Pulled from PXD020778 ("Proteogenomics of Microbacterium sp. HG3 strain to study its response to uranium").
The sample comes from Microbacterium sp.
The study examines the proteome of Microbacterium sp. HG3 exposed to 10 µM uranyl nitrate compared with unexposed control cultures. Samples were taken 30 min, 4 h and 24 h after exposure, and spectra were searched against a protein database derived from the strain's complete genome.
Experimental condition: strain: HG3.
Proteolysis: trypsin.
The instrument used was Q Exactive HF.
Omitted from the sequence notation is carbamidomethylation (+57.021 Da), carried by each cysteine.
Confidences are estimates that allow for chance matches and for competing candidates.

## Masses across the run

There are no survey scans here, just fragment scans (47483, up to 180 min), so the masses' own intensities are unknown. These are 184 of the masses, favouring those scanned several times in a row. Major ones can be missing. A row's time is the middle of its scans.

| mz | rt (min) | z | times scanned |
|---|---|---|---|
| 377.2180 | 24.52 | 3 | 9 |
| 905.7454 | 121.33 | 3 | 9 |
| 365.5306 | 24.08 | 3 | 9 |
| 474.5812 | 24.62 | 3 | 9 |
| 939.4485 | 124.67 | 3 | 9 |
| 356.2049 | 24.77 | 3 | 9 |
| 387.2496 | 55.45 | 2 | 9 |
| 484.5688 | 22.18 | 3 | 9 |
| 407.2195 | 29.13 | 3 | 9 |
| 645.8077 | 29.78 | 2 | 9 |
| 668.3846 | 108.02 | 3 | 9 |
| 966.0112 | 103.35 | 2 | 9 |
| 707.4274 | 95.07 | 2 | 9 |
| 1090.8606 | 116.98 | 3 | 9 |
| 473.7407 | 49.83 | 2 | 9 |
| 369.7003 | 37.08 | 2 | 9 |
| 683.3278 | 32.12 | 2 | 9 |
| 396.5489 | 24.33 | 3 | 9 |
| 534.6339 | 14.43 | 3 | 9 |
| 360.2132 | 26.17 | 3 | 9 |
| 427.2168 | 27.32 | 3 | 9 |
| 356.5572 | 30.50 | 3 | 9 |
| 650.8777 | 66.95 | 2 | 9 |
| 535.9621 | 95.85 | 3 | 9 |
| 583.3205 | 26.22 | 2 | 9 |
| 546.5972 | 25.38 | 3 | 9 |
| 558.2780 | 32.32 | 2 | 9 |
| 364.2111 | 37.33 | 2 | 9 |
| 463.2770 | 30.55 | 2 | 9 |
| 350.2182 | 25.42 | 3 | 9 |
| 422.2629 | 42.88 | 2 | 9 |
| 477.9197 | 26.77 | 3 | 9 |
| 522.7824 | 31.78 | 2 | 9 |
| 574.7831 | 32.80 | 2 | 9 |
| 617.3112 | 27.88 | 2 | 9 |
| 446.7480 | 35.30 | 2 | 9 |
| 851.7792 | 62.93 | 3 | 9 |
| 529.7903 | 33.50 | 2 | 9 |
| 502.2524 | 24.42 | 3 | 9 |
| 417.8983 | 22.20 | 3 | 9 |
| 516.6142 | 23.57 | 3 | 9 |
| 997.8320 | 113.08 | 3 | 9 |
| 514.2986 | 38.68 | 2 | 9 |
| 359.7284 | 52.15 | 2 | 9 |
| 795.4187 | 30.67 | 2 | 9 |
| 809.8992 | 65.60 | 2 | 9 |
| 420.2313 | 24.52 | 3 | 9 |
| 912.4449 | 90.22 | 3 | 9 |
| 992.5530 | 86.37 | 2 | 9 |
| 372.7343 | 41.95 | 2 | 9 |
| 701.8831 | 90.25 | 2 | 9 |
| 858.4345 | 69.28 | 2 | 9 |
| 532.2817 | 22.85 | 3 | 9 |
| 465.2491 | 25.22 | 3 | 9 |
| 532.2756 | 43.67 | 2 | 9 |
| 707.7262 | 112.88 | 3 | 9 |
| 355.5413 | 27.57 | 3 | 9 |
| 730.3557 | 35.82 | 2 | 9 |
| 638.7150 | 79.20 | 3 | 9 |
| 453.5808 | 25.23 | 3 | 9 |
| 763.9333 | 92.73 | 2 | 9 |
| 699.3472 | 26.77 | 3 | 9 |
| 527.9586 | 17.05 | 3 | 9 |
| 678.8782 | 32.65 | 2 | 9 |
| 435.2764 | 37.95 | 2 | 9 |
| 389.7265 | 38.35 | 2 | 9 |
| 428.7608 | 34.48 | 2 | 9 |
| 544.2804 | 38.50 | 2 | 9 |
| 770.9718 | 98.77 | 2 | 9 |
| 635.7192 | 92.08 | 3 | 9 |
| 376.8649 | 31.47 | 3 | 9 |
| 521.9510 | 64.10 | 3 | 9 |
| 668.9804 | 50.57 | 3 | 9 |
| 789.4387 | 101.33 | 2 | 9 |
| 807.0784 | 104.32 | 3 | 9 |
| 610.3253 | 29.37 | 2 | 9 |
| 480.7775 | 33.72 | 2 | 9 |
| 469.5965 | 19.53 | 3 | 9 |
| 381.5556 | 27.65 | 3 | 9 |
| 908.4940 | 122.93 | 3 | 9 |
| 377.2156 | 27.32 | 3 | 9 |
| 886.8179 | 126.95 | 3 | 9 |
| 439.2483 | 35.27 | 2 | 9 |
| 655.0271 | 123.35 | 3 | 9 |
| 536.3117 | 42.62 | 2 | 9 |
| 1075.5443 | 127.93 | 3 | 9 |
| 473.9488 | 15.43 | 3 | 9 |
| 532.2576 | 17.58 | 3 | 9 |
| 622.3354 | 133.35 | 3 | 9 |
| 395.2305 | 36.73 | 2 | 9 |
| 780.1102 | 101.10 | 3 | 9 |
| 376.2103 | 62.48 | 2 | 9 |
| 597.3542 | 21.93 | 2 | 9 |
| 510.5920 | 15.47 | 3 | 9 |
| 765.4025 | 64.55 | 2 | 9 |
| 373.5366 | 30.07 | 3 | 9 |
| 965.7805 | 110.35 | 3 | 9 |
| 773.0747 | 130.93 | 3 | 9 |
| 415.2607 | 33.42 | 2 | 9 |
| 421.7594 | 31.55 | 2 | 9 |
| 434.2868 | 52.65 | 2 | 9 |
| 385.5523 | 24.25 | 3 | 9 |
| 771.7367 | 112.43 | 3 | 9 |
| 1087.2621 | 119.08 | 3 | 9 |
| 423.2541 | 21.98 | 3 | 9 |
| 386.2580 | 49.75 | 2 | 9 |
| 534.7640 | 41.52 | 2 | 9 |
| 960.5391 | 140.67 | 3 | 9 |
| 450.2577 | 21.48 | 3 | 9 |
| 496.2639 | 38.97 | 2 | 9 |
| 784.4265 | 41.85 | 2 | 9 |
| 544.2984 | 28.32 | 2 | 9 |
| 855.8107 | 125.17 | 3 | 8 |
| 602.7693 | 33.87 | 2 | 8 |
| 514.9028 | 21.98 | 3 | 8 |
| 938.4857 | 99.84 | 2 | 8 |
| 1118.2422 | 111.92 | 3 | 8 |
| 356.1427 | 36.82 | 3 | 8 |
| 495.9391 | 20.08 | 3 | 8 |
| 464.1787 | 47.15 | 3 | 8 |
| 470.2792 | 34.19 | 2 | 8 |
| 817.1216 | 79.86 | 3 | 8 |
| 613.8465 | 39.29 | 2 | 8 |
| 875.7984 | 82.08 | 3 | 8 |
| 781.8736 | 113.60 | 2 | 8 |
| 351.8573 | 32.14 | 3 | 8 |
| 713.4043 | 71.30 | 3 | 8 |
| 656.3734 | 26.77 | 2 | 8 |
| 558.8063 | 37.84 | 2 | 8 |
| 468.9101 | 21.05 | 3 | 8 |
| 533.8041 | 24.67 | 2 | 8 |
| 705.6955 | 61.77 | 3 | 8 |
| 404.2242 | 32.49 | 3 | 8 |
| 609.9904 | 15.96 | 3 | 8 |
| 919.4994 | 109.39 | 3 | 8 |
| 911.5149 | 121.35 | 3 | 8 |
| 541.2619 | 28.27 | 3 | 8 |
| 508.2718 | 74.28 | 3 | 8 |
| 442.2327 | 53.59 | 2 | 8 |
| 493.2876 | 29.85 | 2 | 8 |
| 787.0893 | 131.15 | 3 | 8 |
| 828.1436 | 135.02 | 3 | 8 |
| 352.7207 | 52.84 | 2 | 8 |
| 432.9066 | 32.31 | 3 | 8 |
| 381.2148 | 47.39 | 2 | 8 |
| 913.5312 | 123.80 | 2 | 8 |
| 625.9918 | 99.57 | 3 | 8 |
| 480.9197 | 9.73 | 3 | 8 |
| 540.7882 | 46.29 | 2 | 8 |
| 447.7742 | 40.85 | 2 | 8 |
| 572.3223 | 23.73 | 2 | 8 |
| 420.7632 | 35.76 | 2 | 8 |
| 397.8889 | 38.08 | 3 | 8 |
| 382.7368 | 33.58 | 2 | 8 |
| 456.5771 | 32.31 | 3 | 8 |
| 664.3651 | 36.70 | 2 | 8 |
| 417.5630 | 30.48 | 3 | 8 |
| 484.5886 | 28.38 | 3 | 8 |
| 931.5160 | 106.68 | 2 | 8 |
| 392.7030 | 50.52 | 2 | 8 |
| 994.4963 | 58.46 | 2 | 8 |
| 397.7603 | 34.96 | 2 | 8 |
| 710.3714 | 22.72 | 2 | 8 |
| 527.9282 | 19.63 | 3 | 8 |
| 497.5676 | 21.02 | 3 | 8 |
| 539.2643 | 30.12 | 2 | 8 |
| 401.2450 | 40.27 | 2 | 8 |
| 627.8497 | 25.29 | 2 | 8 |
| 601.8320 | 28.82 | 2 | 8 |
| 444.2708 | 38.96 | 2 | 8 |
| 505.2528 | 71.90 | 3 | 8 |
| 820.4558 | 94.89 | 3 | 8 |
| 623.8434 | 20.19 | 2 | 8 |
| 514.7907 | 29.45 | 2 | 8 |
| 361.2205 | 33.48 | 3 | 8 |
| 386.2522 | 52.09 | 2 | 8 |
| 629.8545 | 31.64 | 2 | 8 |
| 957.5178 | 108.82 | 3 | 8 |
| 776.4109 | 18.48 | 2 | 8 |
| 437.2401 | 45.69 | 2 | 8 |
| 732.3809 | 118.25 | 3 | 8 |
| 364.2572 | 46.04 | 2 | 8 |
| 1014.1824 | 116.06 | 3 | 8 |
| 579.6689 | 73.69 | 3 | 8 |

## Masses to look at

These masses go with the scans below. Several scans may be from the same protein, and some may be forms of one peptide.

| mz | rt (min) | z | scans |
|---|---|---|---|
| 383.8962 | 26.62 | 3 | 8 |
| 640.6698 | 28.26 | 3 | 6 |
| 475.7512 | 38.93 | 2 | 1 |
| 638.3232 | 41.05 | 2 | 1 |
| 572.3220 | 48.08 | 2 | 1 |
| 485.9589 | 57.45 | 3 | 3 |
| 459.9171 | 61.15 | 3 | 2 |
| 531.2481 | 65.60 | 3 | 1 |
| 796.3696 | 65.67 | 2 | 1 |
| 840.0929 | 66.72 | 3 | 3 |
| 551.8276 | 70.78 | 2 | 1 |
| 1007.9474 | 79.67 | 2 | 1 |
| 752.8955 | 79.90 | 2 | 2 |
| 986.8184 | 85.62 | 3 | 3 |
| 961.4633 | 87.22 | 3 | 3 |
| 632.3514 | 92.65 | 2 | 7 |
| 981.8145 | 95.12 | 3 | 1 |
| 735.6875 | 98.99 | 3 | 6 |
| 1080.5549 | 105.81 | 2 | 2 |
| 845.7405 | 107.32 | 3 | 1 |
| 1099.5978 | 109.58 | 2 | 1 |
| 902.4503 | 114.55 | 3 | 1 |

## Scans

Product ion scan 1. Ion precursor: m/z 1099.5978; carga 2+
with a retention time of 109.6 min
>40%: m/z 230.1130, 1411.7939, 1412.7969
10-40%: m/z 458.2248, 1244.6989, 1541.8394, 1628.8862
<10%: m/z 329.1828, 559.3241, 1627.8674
Ion assignments:
ion	m/z
y5	559.3241
y13	1411.7939
y15 +SE	1627.8674
b2 +TQ	230.1130
b3 +V	329.1828
b4 +E	458.2248
Sequences that fit:
1) TQVEISEPAPFVLIDGDVLR (confidence 60%)
2) TQVELSEPAPFVLIDGDVLR (confidence 30%)
Mass alone cannot separate the I and L versions.
From: Glycosyl transferase (F6W70_07770, A0AAD4A058, Microbacterium maritypicum)

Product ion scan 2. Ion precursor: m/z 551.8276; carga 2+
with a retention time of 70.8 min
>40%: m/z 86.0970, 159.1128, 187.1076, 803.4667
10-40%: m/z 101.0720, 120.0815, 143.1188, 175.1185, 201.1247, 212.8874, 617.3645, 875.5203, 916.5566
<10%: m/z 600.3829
Ion assignments:
ion	m/z
y1 +R	175.1185
y5	617.3645
y7 +SV	803.4667
y8 +I	916.5566
b2 +SV	187.1076
a2	159.1128
internal-IS	201.1247
immonium L/I	86.0970
Sequences that fit:
1) SVISVIELSR (confidence 80%)
2) SVLSVIELSR (confidence 10%)
Mass alone cannot separate the I and L versions.
From: Cadmium-translocating P-type ATPase (cadA, A0AAD3X4M4, Microbacterium maritypicum)

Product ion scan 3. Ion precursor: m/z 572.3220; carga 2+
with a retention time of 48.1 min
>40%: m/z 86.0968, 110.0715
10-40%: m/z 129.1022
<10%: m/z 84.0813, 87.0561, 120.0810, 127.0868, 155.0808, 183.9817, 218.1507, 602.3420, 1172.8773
Ion assignments:
ion	m/z
y2 +AK	218.1507
y1-H2O	129.1022
immonium K-NH3	84.0813
Sequences that fit:
1) KEDAKKPEAK (confidence 60%)
From: Immunoglobulin G-binding protein G (spg, P06654, Streptococcus sp.), a common contaminant, if the peptide is right

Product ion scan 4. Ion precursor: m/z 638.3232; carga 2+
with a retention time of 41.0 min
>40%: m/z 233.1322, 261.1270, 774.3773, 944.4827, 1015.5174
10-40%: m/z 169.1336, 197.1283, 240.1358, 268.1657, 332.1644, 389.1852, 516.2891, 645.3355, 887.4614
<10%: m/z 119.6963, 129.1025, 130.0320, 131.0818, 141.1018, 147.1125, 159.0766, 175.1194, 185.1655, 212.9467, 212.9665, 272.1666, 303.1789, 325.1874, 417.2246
Ion assignments:
ion	m/z
y1 +R	175.1194
y3 +AG	303.1789
y4 +N	417.2246
y5 +V	516.2891
y6 +E	645.3355
y7 +E	774.3773
y8 +L	887.4614
y9 +G	944.4827
y10 +A	1015.5174
b2 +M(ox)L	261.1270
b3 +A	332.1644
b4 +G	389.1852
b2-CH4SO	197.1283
b3-CH4SO	268.1657
b4-CH4SO	325.1874
a2	233.1322
Sequences that fit:
1) M(ox)LAGLEEVNAGR (confidence 99%)
From: Sn-glycerol-3-phosphate ABC transporter ATP-binding protein UgpC (ugpC, A0ACD4B422, Microbacterium maritypicum)

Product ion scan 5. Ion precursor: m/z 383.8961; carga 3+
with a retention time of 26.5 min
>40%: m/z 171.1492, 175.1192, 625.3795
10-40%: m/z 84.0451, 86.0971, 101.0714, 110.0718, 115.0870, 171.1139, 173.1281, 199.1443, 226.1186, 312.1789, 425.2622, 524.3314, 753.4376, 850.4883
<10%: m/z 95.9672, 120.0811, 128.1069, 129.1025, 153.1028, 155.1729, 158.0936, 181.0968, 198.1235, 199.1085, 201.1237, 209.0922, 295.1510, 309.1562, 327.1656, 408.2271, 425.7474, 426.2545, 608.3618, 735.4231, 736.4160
Ion assignments:
ion	m/z
y1 +R	175.1192
y2 +H	312.1789
y3 +L	425.2622
y4 +V	524.3314
y5 +T	625.3795
y6 +Q	753.4376
y7 +P	850.4883
y7(2+)	425.7474
b2 +VV	199.1443
y1-NH3	158.0936
y2-NH3	295.1510
y6-H2O	735.4231
y6-NH3	736.4160
a2	171.1492
internal-TP-CO	171.1139
internal-VT-CO	173.1281
internal-TP-H2O	181.0968
internal-PQ-CO	198.1235
internal-TP	199.1085
internal-VT	201.1237
internal-PQ	226.1186
internal-TPQ-H2O	309.1562
internal-TPQ	327.1656
immonium Q-NH3	84.0451
immonium L/I	86.0971
immonium Q	101.0714
immonium H	110.0718
Sequences that fit:
1) VVTPQTVLHR (confidence 99%)

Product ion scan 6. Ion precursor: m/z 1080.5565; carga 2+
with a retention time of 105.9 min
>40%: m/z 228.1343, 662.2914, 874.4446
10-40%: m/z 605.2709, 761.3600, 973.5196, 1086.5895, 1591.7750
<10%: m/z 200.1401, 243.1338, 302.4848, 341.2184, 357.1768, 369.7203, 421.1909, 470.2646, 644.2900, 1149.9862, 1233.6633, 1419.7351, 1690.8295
Ion assignments:
ion	m/z
y4	421.1909
y6 +PS	605.2709
y7 +G	662.2914
y8 +V	761.3600
y9 +L	874.4446
y10 +V	973.5196
y11 +L	1086.5895
y12 +F	1233.6633
y14 +GE	1419.7351
y16 +GD	1591.7750
y17 +V	1690.8295
b2 +LN	228.1343
b3 +L	341.2184
b4 +E	470.2646
a2	200.1401
internal-LE	243.1338
internal-NLE	357.1768
Sequences that fit:
1) LNLEVGDGEFLVLVGPSGCGK (confidence 99%)
From: Sn-glycerol-3-phosphate ABC transporter ATP-binding protein UgpC (ugpC, A0ACD4B422, Microbacterium maritypicum)

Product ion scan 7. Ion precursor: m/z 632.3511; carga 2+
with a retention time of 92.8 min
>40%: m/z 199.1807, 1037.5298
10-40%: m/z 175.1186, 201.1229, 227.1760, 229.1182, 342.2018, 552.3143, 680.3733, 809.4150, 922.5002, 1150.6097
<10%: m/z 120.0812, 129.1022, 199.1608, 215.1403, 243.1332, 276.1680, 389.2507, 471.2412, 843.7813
Ion assignments:
ion	m/z
y1 +R	175.1186
y2 +T	276.1680
y3 +L	389.2507
y4 +Y	552.3143
y5 +Q	680.3733
y6 +E	809.4150
y7 +L	922.5002
y8 +D	1037.5298
y9 +L	1150.6097
b2 +LL	227.1760
b3 +D	342.2018
a2	199.1807
internal-LD-CO	201.1229
internal-LT	215.1403
internal-LD	229.1182
internal-LE	243.1332
Sequences that fit:
1) LLDLEQYLTR (confidence 99%)
From: a variant or close relative of Sn-glycerol-3-phosphate ABC transporter ATP-binding protein UgpC (ugpC, A0ACD4B422, Microbacterium maritypicum)

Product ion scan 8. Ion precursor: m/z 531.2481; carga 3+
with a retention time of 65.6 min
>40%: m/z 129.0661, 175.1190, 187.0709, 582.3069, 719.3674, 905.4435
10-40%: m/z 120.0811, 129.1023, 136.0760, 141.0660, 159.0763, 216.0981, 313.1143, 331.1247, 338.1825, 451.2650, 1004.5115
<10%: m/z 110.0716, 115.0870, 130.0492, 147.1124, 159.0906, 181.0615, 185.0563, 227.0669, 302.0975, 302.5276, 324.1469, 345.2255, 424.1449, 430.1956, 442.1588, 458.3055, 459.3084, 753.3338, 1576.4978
Ion assignments:
ion	m/z
y1 +R	175.1190
y2 +Y	338.1825
y3 +L	451.2650
y4 +M	582.3069
y5 +H	719.3674
y6 +W	905.4435
y7 +V	1004.5115
b2 +AG	129.0661
b5-H2O	442.1588
internal-GE-CO	159.0763
internal-GE	187.0709
internal-SQ	216.0981
internal-GED	302.0975
internal-DSQ-H2O	313.1143
internal-WH	324.1469
internal-DSQ	331.1247
internal-DSQV	430.1956
immonium H	110.0716
immonium Y	136.0760
immonium W	159.0906
Sequences that fit:
1) AGEDSQVWHMLYR (confidence 99%)
From: Antibiotic biosynthesis monooxygenase (PWF71_15130, A0AAJ6APW4, Microbacterium maritypicum)

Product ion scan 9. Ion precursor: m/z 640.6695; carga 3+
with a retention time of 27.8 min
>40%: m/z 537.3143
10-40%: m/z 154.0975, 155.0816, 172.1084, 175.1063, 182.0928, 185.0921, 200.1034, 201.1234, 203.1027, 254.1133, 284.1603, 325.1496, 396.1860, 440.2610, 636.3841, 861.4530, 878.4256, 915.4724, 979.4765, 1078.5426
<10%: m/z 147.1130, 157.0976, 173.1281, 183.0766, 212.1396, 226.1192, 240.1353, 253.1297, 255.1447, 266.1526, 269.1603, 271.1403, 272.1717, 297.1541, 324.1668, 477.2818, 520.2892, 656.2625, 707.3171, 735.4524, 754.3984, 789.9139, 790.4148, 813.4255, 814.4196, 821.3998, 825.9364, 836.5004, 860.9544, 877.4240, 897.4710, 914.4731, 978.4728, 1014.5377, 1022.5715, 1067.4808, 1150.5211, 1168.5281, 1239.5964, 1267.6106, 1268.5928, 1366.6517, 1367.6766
Ion assignments:
ion	m/z
y2 +PR	272.1717
y3(2+) +A	172.1084
y4 +P	440.2610
y5 +P	537.3143
y5(2+)	269.1603
y6 +V	636.3841
y7 +V	735.4524
y8 +T	836.5004
y10 +GE	1022.5715
y14(2+)	754.3984
y15(2+) +A	789.9139
y17(2+) +AA	860.9544
b2 +QA	200.1034
b3 +A	271.1403
y2-NH3	255.1447
y5-NH3	520.2892
b2-H2O	182.0928
b2-NH3	183.0766
b3-H2O	253.1297
b3-NH3	254.1133
b4-H2O	324.1668
b4-NH3	325.1496
b5-NH3	396.1860
b11-NH3	1067.4808
b12-NH3	1168.5281
b14-NH3	1366.6517
internal-TV-CO	173.1281
internal-TV	201.1234
internal-PPA	266.1526
y17(2+) 13C	861.4530
Sequences that fit:
1) QAAAAVDRDGETVVPPAPR (confidence 99%)

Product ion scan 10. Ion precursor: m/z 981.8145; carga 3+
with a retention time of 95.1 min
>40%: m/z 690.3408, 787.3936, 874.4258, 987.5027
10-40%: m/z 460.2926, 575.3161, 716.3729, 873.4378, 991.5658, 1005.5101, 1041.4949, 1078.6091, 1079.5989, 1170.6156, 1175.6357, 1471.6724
Ion assignments:
ion	m/z
y4	460.2926
y5 +D	575.3161
y6 +N(deam)	690.3408
y7 +P	787.3936
y8 +S	874.4258
y9 +L	987.5027
b6	716.3729
b9 +TST	1005.5101
b13	1471.6724
Sequences that fit:
1) RMDSLLTSTYSSETLDGVLSPN(deam)DTLAR (confidence 45%)
2) RMDSILTSTYSSETLDGVLSPN(deam)DTLAR (confidence 45%)
Mass alone cannot separate the I and L versions.

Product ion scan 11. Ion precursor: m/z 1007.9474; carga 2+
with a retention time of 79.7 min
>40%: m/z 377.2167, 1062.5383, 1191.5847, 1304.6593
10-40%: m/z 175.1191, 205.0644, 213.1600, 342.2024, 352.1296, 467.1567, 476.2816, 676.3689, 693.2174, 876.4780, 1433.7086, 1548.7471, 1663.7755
Ion assignments:
ion	m/z
y1 +R	175.1191
y3 +TT	377.2167
y4 +V	476.2816
y6 +AE	676.3689
y8 +SL	876.4780
y10 +GE	1062.5383
y11 +E	1191.5847
y12 +L	1304.6593
y13 +E	1433.7086
y14 +D	1548.7471
y15 +D	1663.7755
b2 +M(ox)G	205.0644
b3 +F	352.1296
b4 +D	467.1567
b6-H2O	693.2174
Sequences that fit:
1) M(ox)GFDDELEGESLAEVTTR (confidence 99%)
From: histidine kinase (F6W70_06040, A0AAD3X433, Microbacterium maritypicum)

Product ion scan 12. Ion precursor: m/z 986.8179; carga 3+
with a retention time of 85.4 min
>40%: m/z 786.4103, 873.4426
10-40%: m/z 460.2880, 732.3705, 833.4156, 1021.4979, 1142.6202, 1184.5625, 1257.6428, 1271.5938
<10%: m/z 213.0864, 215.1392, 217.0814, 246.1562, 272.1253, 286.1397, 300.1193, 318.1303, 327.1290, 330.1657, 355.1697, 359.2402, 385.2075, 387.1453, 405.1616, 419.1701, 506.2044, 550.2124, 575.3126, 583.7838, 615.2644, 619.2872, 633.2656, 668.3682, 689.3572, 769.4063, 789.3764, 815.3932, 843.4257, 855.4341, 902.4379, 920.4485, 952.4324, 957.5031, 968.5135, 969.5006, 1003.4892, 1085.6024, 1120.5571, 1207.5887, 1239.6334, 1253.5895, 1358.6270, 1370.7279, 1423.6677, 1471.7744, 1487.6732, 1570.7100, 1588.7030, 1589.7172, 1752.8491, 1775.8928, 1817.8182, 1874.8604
Ion assignments:
ion	m/z
y2 +AR	246.1562
y3 +L	359.2402
y4 +T	460.2880
y5 +D	575.3126
y6 +N	689.3572
y7 +P	786.4103
y8 +S	873.4426
y10 +VL	1085.6024
y11 +G	1142.6202
y12 +D	1257.6428
y13 +L	1370.7279
y14 +T	1471.7744
b3 +RM(ox)D	419.1701
b4 +S	506.2044
b5 +L	619.2872
b6 +L	732.3705
b7 +T	833.4156
b8 +S	920.4485
b9 +T	1021.4979
b10 +Y	1184.5625
b11 +S	1271.5938
b12 +S	1358.6270
b13 +E	1487.6732
b14 +T	1588.7030
y8-H2O	855.4341
y9-H2O	968.5135
y9-NH3	969.5006
y12-H2O	1239.6334
b3-CH4SO	355.1697
b6-CH4SO	668.3682
b8-H2O	902.4379
b9-CH4SO	957.5031
b9-H2O	1003.4892
b10-CH4SO	1120.5571
b10-H2O(2+)	583.7838
b11-CH4SO	1207.5887
b11-H2O	1253.5895
b13-CH4SO	1423.6677
b14-H2O	1570.7100
internal-LT	215.1392
internal-SE	217.0814
internal-DGV	272.1253
internal-LDG	286.1397
internal-SET-H2O	300.1193
internal-SET	318.1303
internal-PND	327.1290
internal-TLD	330.1657
internal-LDGV	385.2075
internal-SSET	405.1616
b14 13C	1589.7172
Sequences that fit:
1) RM(ox)DSLLTSTYSSETLDGVLSPNDTLAR (confidence 50%)
2) RM(ox)DSILTSTYSSETLDGVLSPNDTLAR (confidence 50%)
Mass alone cannot separate the I and L versions.

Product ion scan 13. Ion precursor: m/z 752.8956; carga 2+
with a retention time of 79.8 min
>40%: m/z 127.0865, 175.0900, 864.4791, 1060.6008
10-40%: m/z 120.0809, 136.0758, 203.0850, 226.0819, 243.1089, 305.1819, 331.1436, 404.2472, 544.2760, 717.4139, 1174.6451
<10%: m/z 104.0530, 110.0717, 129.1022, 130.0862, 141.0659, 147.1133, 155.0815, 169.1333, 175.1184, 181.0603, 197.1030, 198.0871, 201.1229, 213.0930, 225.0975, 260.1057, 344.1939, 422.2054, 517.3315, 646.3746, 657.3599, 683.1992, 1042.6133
Ion assignments:
ion	m/z
y1 +K	147.1133
y3 +GT	305.1819
y4 +V	404.2472
y5 +I	517.3315
y6 +E	646.3746
y7 +A	717.4139
y8 +F	864.4791
y10 +PV	1060.6008
y11 +N	1174.6451
b2 +AM	203.0850
b3 +Q	331.1436
y1-H2O	129.1022
y1-NH3	130.0862
a2	175.0900
internal-QN	243.1089
internal-MQ	260.1057
internal-PVF	344.1939
internal-PVFAE	544.2760
internal-PVFAEI	657.3599
immonium M	104.0530
immonium F	120.0809
Sequences that fit:
1) AMQNPVFAEIVGTK (confidence 99%)

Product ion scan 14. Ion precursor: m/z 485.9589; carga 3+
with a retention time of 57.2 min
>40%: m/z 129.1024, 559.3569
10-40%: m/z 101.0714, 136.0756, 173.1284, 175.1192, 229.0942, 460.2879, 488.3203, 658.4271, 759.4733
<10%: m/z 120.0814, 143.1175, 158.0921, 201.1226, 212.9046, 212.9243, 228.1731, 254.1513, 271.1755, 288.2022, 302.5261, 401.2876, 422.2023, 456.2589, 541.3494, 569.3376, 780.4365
Ion assignments:
ion	m/z
y1 +R	175.1192
y2 +L	288.2022
y3 +L	401.2876
y4 +S	488.3203
y5 +A	559.3569
y6 +V	658.4271
y7 +T	759.4733
b2 +VK	228.1731
b4 +NN	456.2589
b5 +L	569.3376
y1-NH3	158.0921
y2-NH3	271.1755
y5-H2O	541.3494
b7-H2O	780.4365
internal-TV-CO	173.1284
internal-TV	201.1226
internal-NN	229.0942
immonium Q	101.0714
Sequences that fit:
1) VKNNLQTVASLLR (confidence 98%)
From: histidine kinase (F6W70_06040, A0AAD3X433, Microbacterium maritypicum)

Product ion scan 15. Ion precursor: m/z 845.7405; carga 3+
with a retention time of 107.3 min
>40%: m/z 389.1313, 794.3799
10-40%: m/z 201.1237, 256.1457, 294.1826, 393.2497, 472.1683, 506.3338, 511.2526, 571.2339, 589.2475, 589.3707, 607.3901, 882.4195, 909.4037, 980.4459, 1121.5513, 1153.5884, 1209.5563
Ion assignments:
ion	m/z
y4	511.2526
y6 +PW	794.3799
y7 +D	909.4037
y8 +A	980.4459
y10 +TQ	1209.5563
b4	389.1313
b6 +TV	589.2475
b9 +PPV	882.4195
b5-H2O	472.1683
b6-H2O	571.2339
internal-TV	201.1237
internal-VPP	294.1826
internal-VPPV	393.2497
internal-PPVVL	506.3338
Sequences that fit:
1) TGDDTVPPVVLTMTQADPWSNYK (confidence 90%)
From: Glycosyl transferase (F6W70_07770, A0AAD4A058, Microbacterium maritypicum)

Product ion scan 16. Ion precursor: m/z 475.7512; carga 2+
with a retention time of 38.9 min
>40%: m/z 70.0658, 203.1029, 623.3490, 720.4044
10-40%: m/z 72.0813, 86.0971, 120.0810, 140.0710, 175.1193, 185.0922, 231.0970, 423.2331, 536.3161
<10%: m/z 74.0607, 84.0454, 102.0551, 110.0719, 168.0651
Ion assignments:
ion	m/z
y1 +R	175.1193
y3 +FT	423.2331
y4 +I	536.3161
y5 +S	623.3490
y6 +P	720.4044
b2 +TE	231.0970
a1	74.0607
a2	203.1029
internal-PS	185.0922
immonium P	70.0658
immonium E-H2O	84.0454
immonium L/I	86.0971
immonium E	102.0551
immonium F	120.0810
Sequences that fit:
1) TEPSIFTR (confidence 99%)

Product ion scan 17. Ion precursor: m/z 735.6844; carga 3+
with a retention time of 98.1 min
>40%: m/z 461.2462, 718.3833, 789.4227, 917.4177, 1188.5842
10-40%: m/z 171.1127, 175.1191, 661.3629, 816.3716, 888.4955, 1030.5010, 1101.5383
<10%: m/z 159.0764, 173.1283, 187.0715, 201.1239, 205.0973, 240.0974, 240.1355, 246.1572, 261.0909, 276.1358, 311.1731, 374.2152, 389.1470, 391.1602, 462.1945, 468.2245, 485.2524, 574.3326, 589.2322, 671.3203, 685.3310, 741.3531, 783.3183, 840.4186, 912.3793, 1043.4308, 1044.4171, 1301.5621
Ion assignments: none made
Sequences that fit: no confident match

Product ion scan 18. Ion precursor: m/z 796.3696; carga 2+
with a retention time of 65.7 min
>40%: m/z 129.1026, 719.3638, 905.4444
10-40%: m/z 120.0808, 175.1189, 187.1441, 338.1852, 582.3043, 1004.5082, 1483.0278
Same neutral mass as scan 8, in a different charge state and at about the same time. The peaks in common include scan 8's y1, y2, y4, y5, y6 and y7.
Ion assignments:
ion	m/z
y1 +R	175.1189
y2 +Y	338.1852
y4 +ML	582.3043
y5 +H	719.3638
y6 +W	905.4444
y7 +V	1004.5082
Sequences that fit:
1) AGEDSQVWHMLYR (confidence 99%)
From: Antibiotic biosynthesis monooxygenase (PWF71_15130, A0AAJ6APW4, Microbacterium maritypicum)

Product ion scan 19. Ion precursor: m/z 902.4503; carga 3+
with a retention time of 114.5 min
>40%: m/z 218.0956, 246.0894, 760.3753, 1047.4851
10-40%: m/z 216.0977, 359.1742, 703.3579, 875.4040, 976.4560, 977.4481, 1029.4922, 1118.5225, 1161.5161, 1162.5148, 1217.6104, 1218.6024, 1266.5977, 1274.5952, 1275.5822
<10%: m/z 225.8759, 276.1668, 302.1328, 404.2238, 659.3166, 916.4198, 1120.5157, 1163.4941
Ion assignments: none made
Sequences that fit: not identified
Part of the spectrum fits: NMITGAAQMDGAILVVAATDGPMAQTR (3+), giving b2 246.0894, y2 276.1668, b3 359.1742, y3 404.2238, b7 659.3166, y6 703.3579, y7 760.3753, y8 875.4040, y9 976.4560, y10 1047.4851, y11 1118.5225, b13 1274.5952

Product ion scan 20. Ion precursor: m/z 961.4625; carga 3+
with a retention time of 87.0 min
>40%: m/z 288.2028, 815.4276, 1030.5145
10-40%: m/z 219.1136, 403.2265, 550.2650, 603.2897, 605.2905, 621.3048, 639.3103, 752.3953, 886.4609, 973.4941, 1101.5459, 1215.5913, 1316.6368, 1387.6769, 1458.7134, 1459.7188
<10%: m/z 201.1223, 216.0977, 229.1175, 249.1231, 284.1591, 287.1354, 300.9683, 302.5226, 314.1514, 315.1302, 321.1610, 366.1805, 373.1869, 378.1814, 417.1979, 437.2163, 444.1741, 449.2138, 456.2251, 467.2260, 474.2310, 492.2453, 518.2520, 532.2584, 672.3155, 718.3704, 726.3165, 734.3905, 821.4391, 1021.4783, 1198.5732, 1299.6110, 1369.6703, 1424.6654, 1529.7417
Ion assignments:
ion	m/z
y2 +LR	288.2028
y3 +D	403.2265
y4 +D	518.2520
y5 +S	605.2905
y6 +I	718.3704
y7 +P	815.4276
y8 +A	886.4609
y9 +S	973.4941
y10 +G	1030.5145
y11 +A	1101.5459
y12 +N	1215.5913
y13 +T	1316.6368
y14 +A	1387.6769
y15 +A	1458.7134
y16 +A	1529.7417
b2 +AF	219.1136
b3 +F	366.1805
b4 +T	467.2260
b6 +TA	639.3103
b7 +I	752.3953
b14	1424.6654
y12-NH3	1198.5732
y13-NH3	1299.6110
y14-H2O	1369.6703
b4-H2O	449.2138
b5-H2O	550.2650
b6-H2O	621.3048
b7-H2O	734.3905
internal-IS	201.1223
internal-TN	216.0977
internal-DL	229.1175
internal-FT	249.1231
internal-ATN	287.1354
internal-EGQ	315.1302
internal-EGQE	444.1741
y15 13C	1459.7188
Sequences that fit:
1) AFFTTAISAEGQEAAATNAGSAPISDDLR (confidence 99%)

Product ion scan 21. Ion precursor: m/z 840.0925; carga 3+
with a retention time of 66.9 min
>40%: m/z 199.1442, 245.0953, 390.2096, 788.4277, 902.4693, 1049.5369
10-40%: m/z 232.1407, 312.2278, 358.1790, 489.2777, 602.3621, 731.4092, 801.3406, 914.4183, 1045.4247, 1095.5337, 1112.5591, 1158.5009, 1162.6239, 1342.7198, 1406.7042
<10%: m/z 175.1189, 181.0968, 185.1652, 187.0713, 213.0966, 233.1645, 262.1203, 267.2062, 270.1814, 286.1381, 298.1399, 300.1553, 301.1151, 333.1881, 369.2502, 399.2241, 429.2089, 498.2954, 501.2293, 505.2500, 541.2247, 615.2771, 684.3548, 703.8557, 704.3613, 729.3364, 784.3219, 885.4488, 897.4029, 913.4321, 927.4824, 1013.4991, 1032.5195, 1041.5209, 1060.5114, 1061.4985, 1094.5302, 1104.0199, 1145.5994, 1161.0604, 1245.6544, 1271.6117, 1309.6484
Ion assignments:
ion	m/z
y1 +R	175.1189
y2 +G	232.1407
y3 +T	333.1881
y4 +G	390.2096
y5 +V	489.2777
y6 +I	602.3621
y7 +E	731.4092
y8 +G	788.4277
y9 +N	902.4693
y10 +F	1049.5369
y11 +L	1162.6239
y12 +M(ox)	1309.6484
y13 +P	1406.7042
y13(2+)	703.8557
y21(2+)	1104.0199
b2 +VV	199.1442
b3 +I	312.2278
b4 +G	369.2502
b5 +E	498.2954
b7 +GE	684.3548
b9 +KD	927.4824
b10 +N	1041.5209
b11 +A	1112.5591
y9-NH3	885.4488
y10-NH3	1032.5195
y11-NH3	1145.5994
y12-CH4SO	1245.6544
y13-CH4SO	1342.7198
b11-NH3	1095.5337
internal-GE	187.0713
internal-PM(ox)	245.0953
internal-FN	262.1203
internal-VIG	270.1814
internal-IGE	300.1553
internal-DNA	301.1151
internal-PM(ox)L	358.1790
internal-VIGE	399.2241
internal-KDNA	429.2089
internal-PM(ox)LF	505.2500
Sequences that fit:
1) VVIGEGEKDNAPM(ox)LFNGEIVGTGR (confidence 99%)

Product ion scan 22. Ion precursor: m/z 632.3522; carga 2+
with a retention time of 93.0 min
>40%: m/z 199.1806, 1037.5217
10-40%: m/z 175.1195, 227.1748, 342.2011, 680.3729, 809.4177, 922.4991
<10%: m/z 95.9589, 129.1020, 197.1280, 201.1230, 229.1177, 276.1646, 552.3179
The same precursor as scan 7 and at about the same time. Recurring here: that scan's b3, y1, y2, y4, y5, y6, y7 and y8.
Ion assignments:
ion	m/z
y1 +R	175.1195
y2 +T	276.1646
y4 +YL	552.3179
y5 +Q	680.3729
y6 +E	809.4177
y7 +L	922.4991
y8 +D	1037.5217
b2 +LL	227.1748
b3 +D	342.2011
a2	199.1806
internal-LD-CO	201.1230
internal-LD	229.1177
Sequences that fit:
1) LLDLEQYLTR (confidence 99%)
From: a variant or close relative of Sn-glycerol-3-phosphate ABC transporter ATP-binding protein UgpC (ugpC, A0ACD4B422, Microbacterium maritypicum)

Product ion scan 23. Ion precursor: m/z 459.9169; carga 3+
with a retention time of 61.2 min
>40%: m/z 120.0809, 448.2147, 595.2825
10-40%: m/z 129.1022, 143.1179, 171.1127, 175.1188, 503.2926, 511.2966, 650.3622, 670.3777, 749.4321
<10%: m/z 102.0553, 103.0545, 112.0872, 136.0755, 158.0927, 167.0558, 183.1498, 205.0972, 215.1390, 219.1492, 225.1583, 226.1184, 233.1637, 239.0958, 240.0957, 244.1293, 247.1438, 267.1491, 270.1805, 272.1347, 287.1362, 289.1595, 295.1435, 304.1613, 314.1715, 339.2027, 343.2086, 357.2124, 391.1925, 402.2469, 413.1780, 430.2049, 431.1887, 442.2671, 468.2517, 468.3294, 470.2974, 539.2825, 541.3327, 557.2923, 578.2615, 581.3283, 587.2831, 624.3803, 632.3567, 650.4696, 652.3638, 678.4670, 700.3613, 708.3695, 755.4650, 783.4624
Ion assignments:
ion	m/z
y1 +R	175.1188
y2 +E	304.1613
y3 +S	391.1925
y4 +G	448.2147
y5 +F	595.2825
y6 +I	708.3695
b3 +LDK	357.2124
b4 +L	470.2974
b5 +A	541.3327
b6 +E	670.3777
b7 +I	783.4624
y1-NH3	158.0927
y2-NH3	287.1362
y4-H2O	430.2049
y4-NH3	431.1887
y5-NH3	578.2615
b3-H2O	339.2027
b6-H2O	652.3638
a7	755.4650
internal-FG	205.0972
internal-DK	244.1293
internal-LAE	314.1715
internal-KLAE	442.2671
immonium E	102.0553
immonium R-NH3	112.0872
immonium F	120.0809
Sequences that fit:
1) LDKLAEIFGSER (confidence 99%)
Likely also present: GLVFTLNR (2+), giving b2 171.1127, b3 270.1805, y2 289.1595, y3 402.2469, y4 503.2926, y5 650.3622, y6 749.4321

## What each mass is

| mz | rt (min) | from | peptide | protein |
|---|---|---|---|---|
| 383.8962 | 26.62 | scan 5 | VVTPQTVLHR | - |
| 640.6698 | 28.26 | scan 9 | QAAAAVDRDGETVVPPAPR | - |
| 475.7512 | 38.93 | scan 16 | TEPSIFTR | - |
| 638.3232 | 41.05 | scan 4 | M(ox)LAGLEEVNAGR | ugpC |
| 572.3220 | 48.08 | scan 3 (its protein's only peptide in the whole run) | KEDAKKPEAK (uncertain) | spg of Streptococcus sp., a contaminant, if the peptide is right (rests on one peptide) |
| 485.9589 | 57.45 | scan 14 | VKNNLQTVASLLR | histidine kinase (A0AAD3X433) |
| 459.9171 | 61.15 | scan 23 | LDKLAEIFGSER | - |
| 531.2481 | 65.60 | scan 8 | AGEDSQVWHMLYR | Antibiotic biosynthesis monooxygenase (A0AAJ6APW4) |
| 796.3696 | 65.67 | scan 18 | AGEDSQVWHMLYR | Antibiotic biosynthesis monooxygenase (A0AAJ6APW4) |
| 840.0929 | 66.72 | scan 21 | VVIGEGEKDNAPM(ox)LFNGEIVGTGR | - |
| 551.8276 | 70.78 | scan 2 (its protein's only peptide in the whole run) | SVISVIELSR (I or L uncertain) | cadA (rests on one peptide) |
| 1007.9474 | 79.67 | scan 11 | M(ox)GFDDELEGESLAEVTTR | histidine kinase (A0AAD3X433) |
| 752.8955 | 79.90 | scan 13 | AMQNPVFAEIVGTK | - |
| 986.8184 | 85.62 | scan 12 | RM(ox)DSLLTSTYSSETLDGVLSPNDTLAR (I or L uncertain) | - |
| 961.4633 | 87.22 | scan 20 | AFFTTAISAEGQEAAATNAGSAPISDDLR | - |
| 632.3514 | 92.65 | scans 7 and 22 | LLDLEQYLTR | a variant or close relative of ugpC |
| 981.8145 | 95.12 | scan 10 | RMDSLLTSTYSSETLDGVLSPN(deam)DTLAR (I or L uncertain) | - |
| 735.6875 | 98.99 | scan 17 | not assigned | - |
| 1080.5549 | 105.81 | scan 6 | LNLEVGDGEFLVLVGPSGCGK | ugpC |
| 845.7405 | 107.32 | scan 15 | TGDDTVPPVVLTMTQADPWSNYK | Glycosyl transferase (A0AAD4A058) |
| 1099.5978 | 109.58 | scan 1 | TQVEISEPAPFVLIDGDVLR (I or L uncertain) | Glycosyl transferase (A0AAD4A058) |
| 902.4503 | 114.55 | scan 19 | not assigned | - |

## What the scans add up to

- Scans 1 and 15: 2 peptides of Glycosyl transferase (F6W70_07770, A0AAD4A058, Microbacterium maritypicum). These scans cover residues 35-54 and 446-468 of its 661 residues.
- Scans 4, 6, 7 and 22: 3 peptides of Sn-glycerol-3-phosphate ABC transporter ATP-binding protein UgpC (ugpC, A0ACD4B422, Microbacterium maritypicum) or of its close relatives.
- Scans 11 and 14: 2 peptides of histidine kinase (F6W70_06040, A0AAD3X433, Microbacterium maritypicum). These scans cover residues 208-225 and 305-317 of its 494 residues.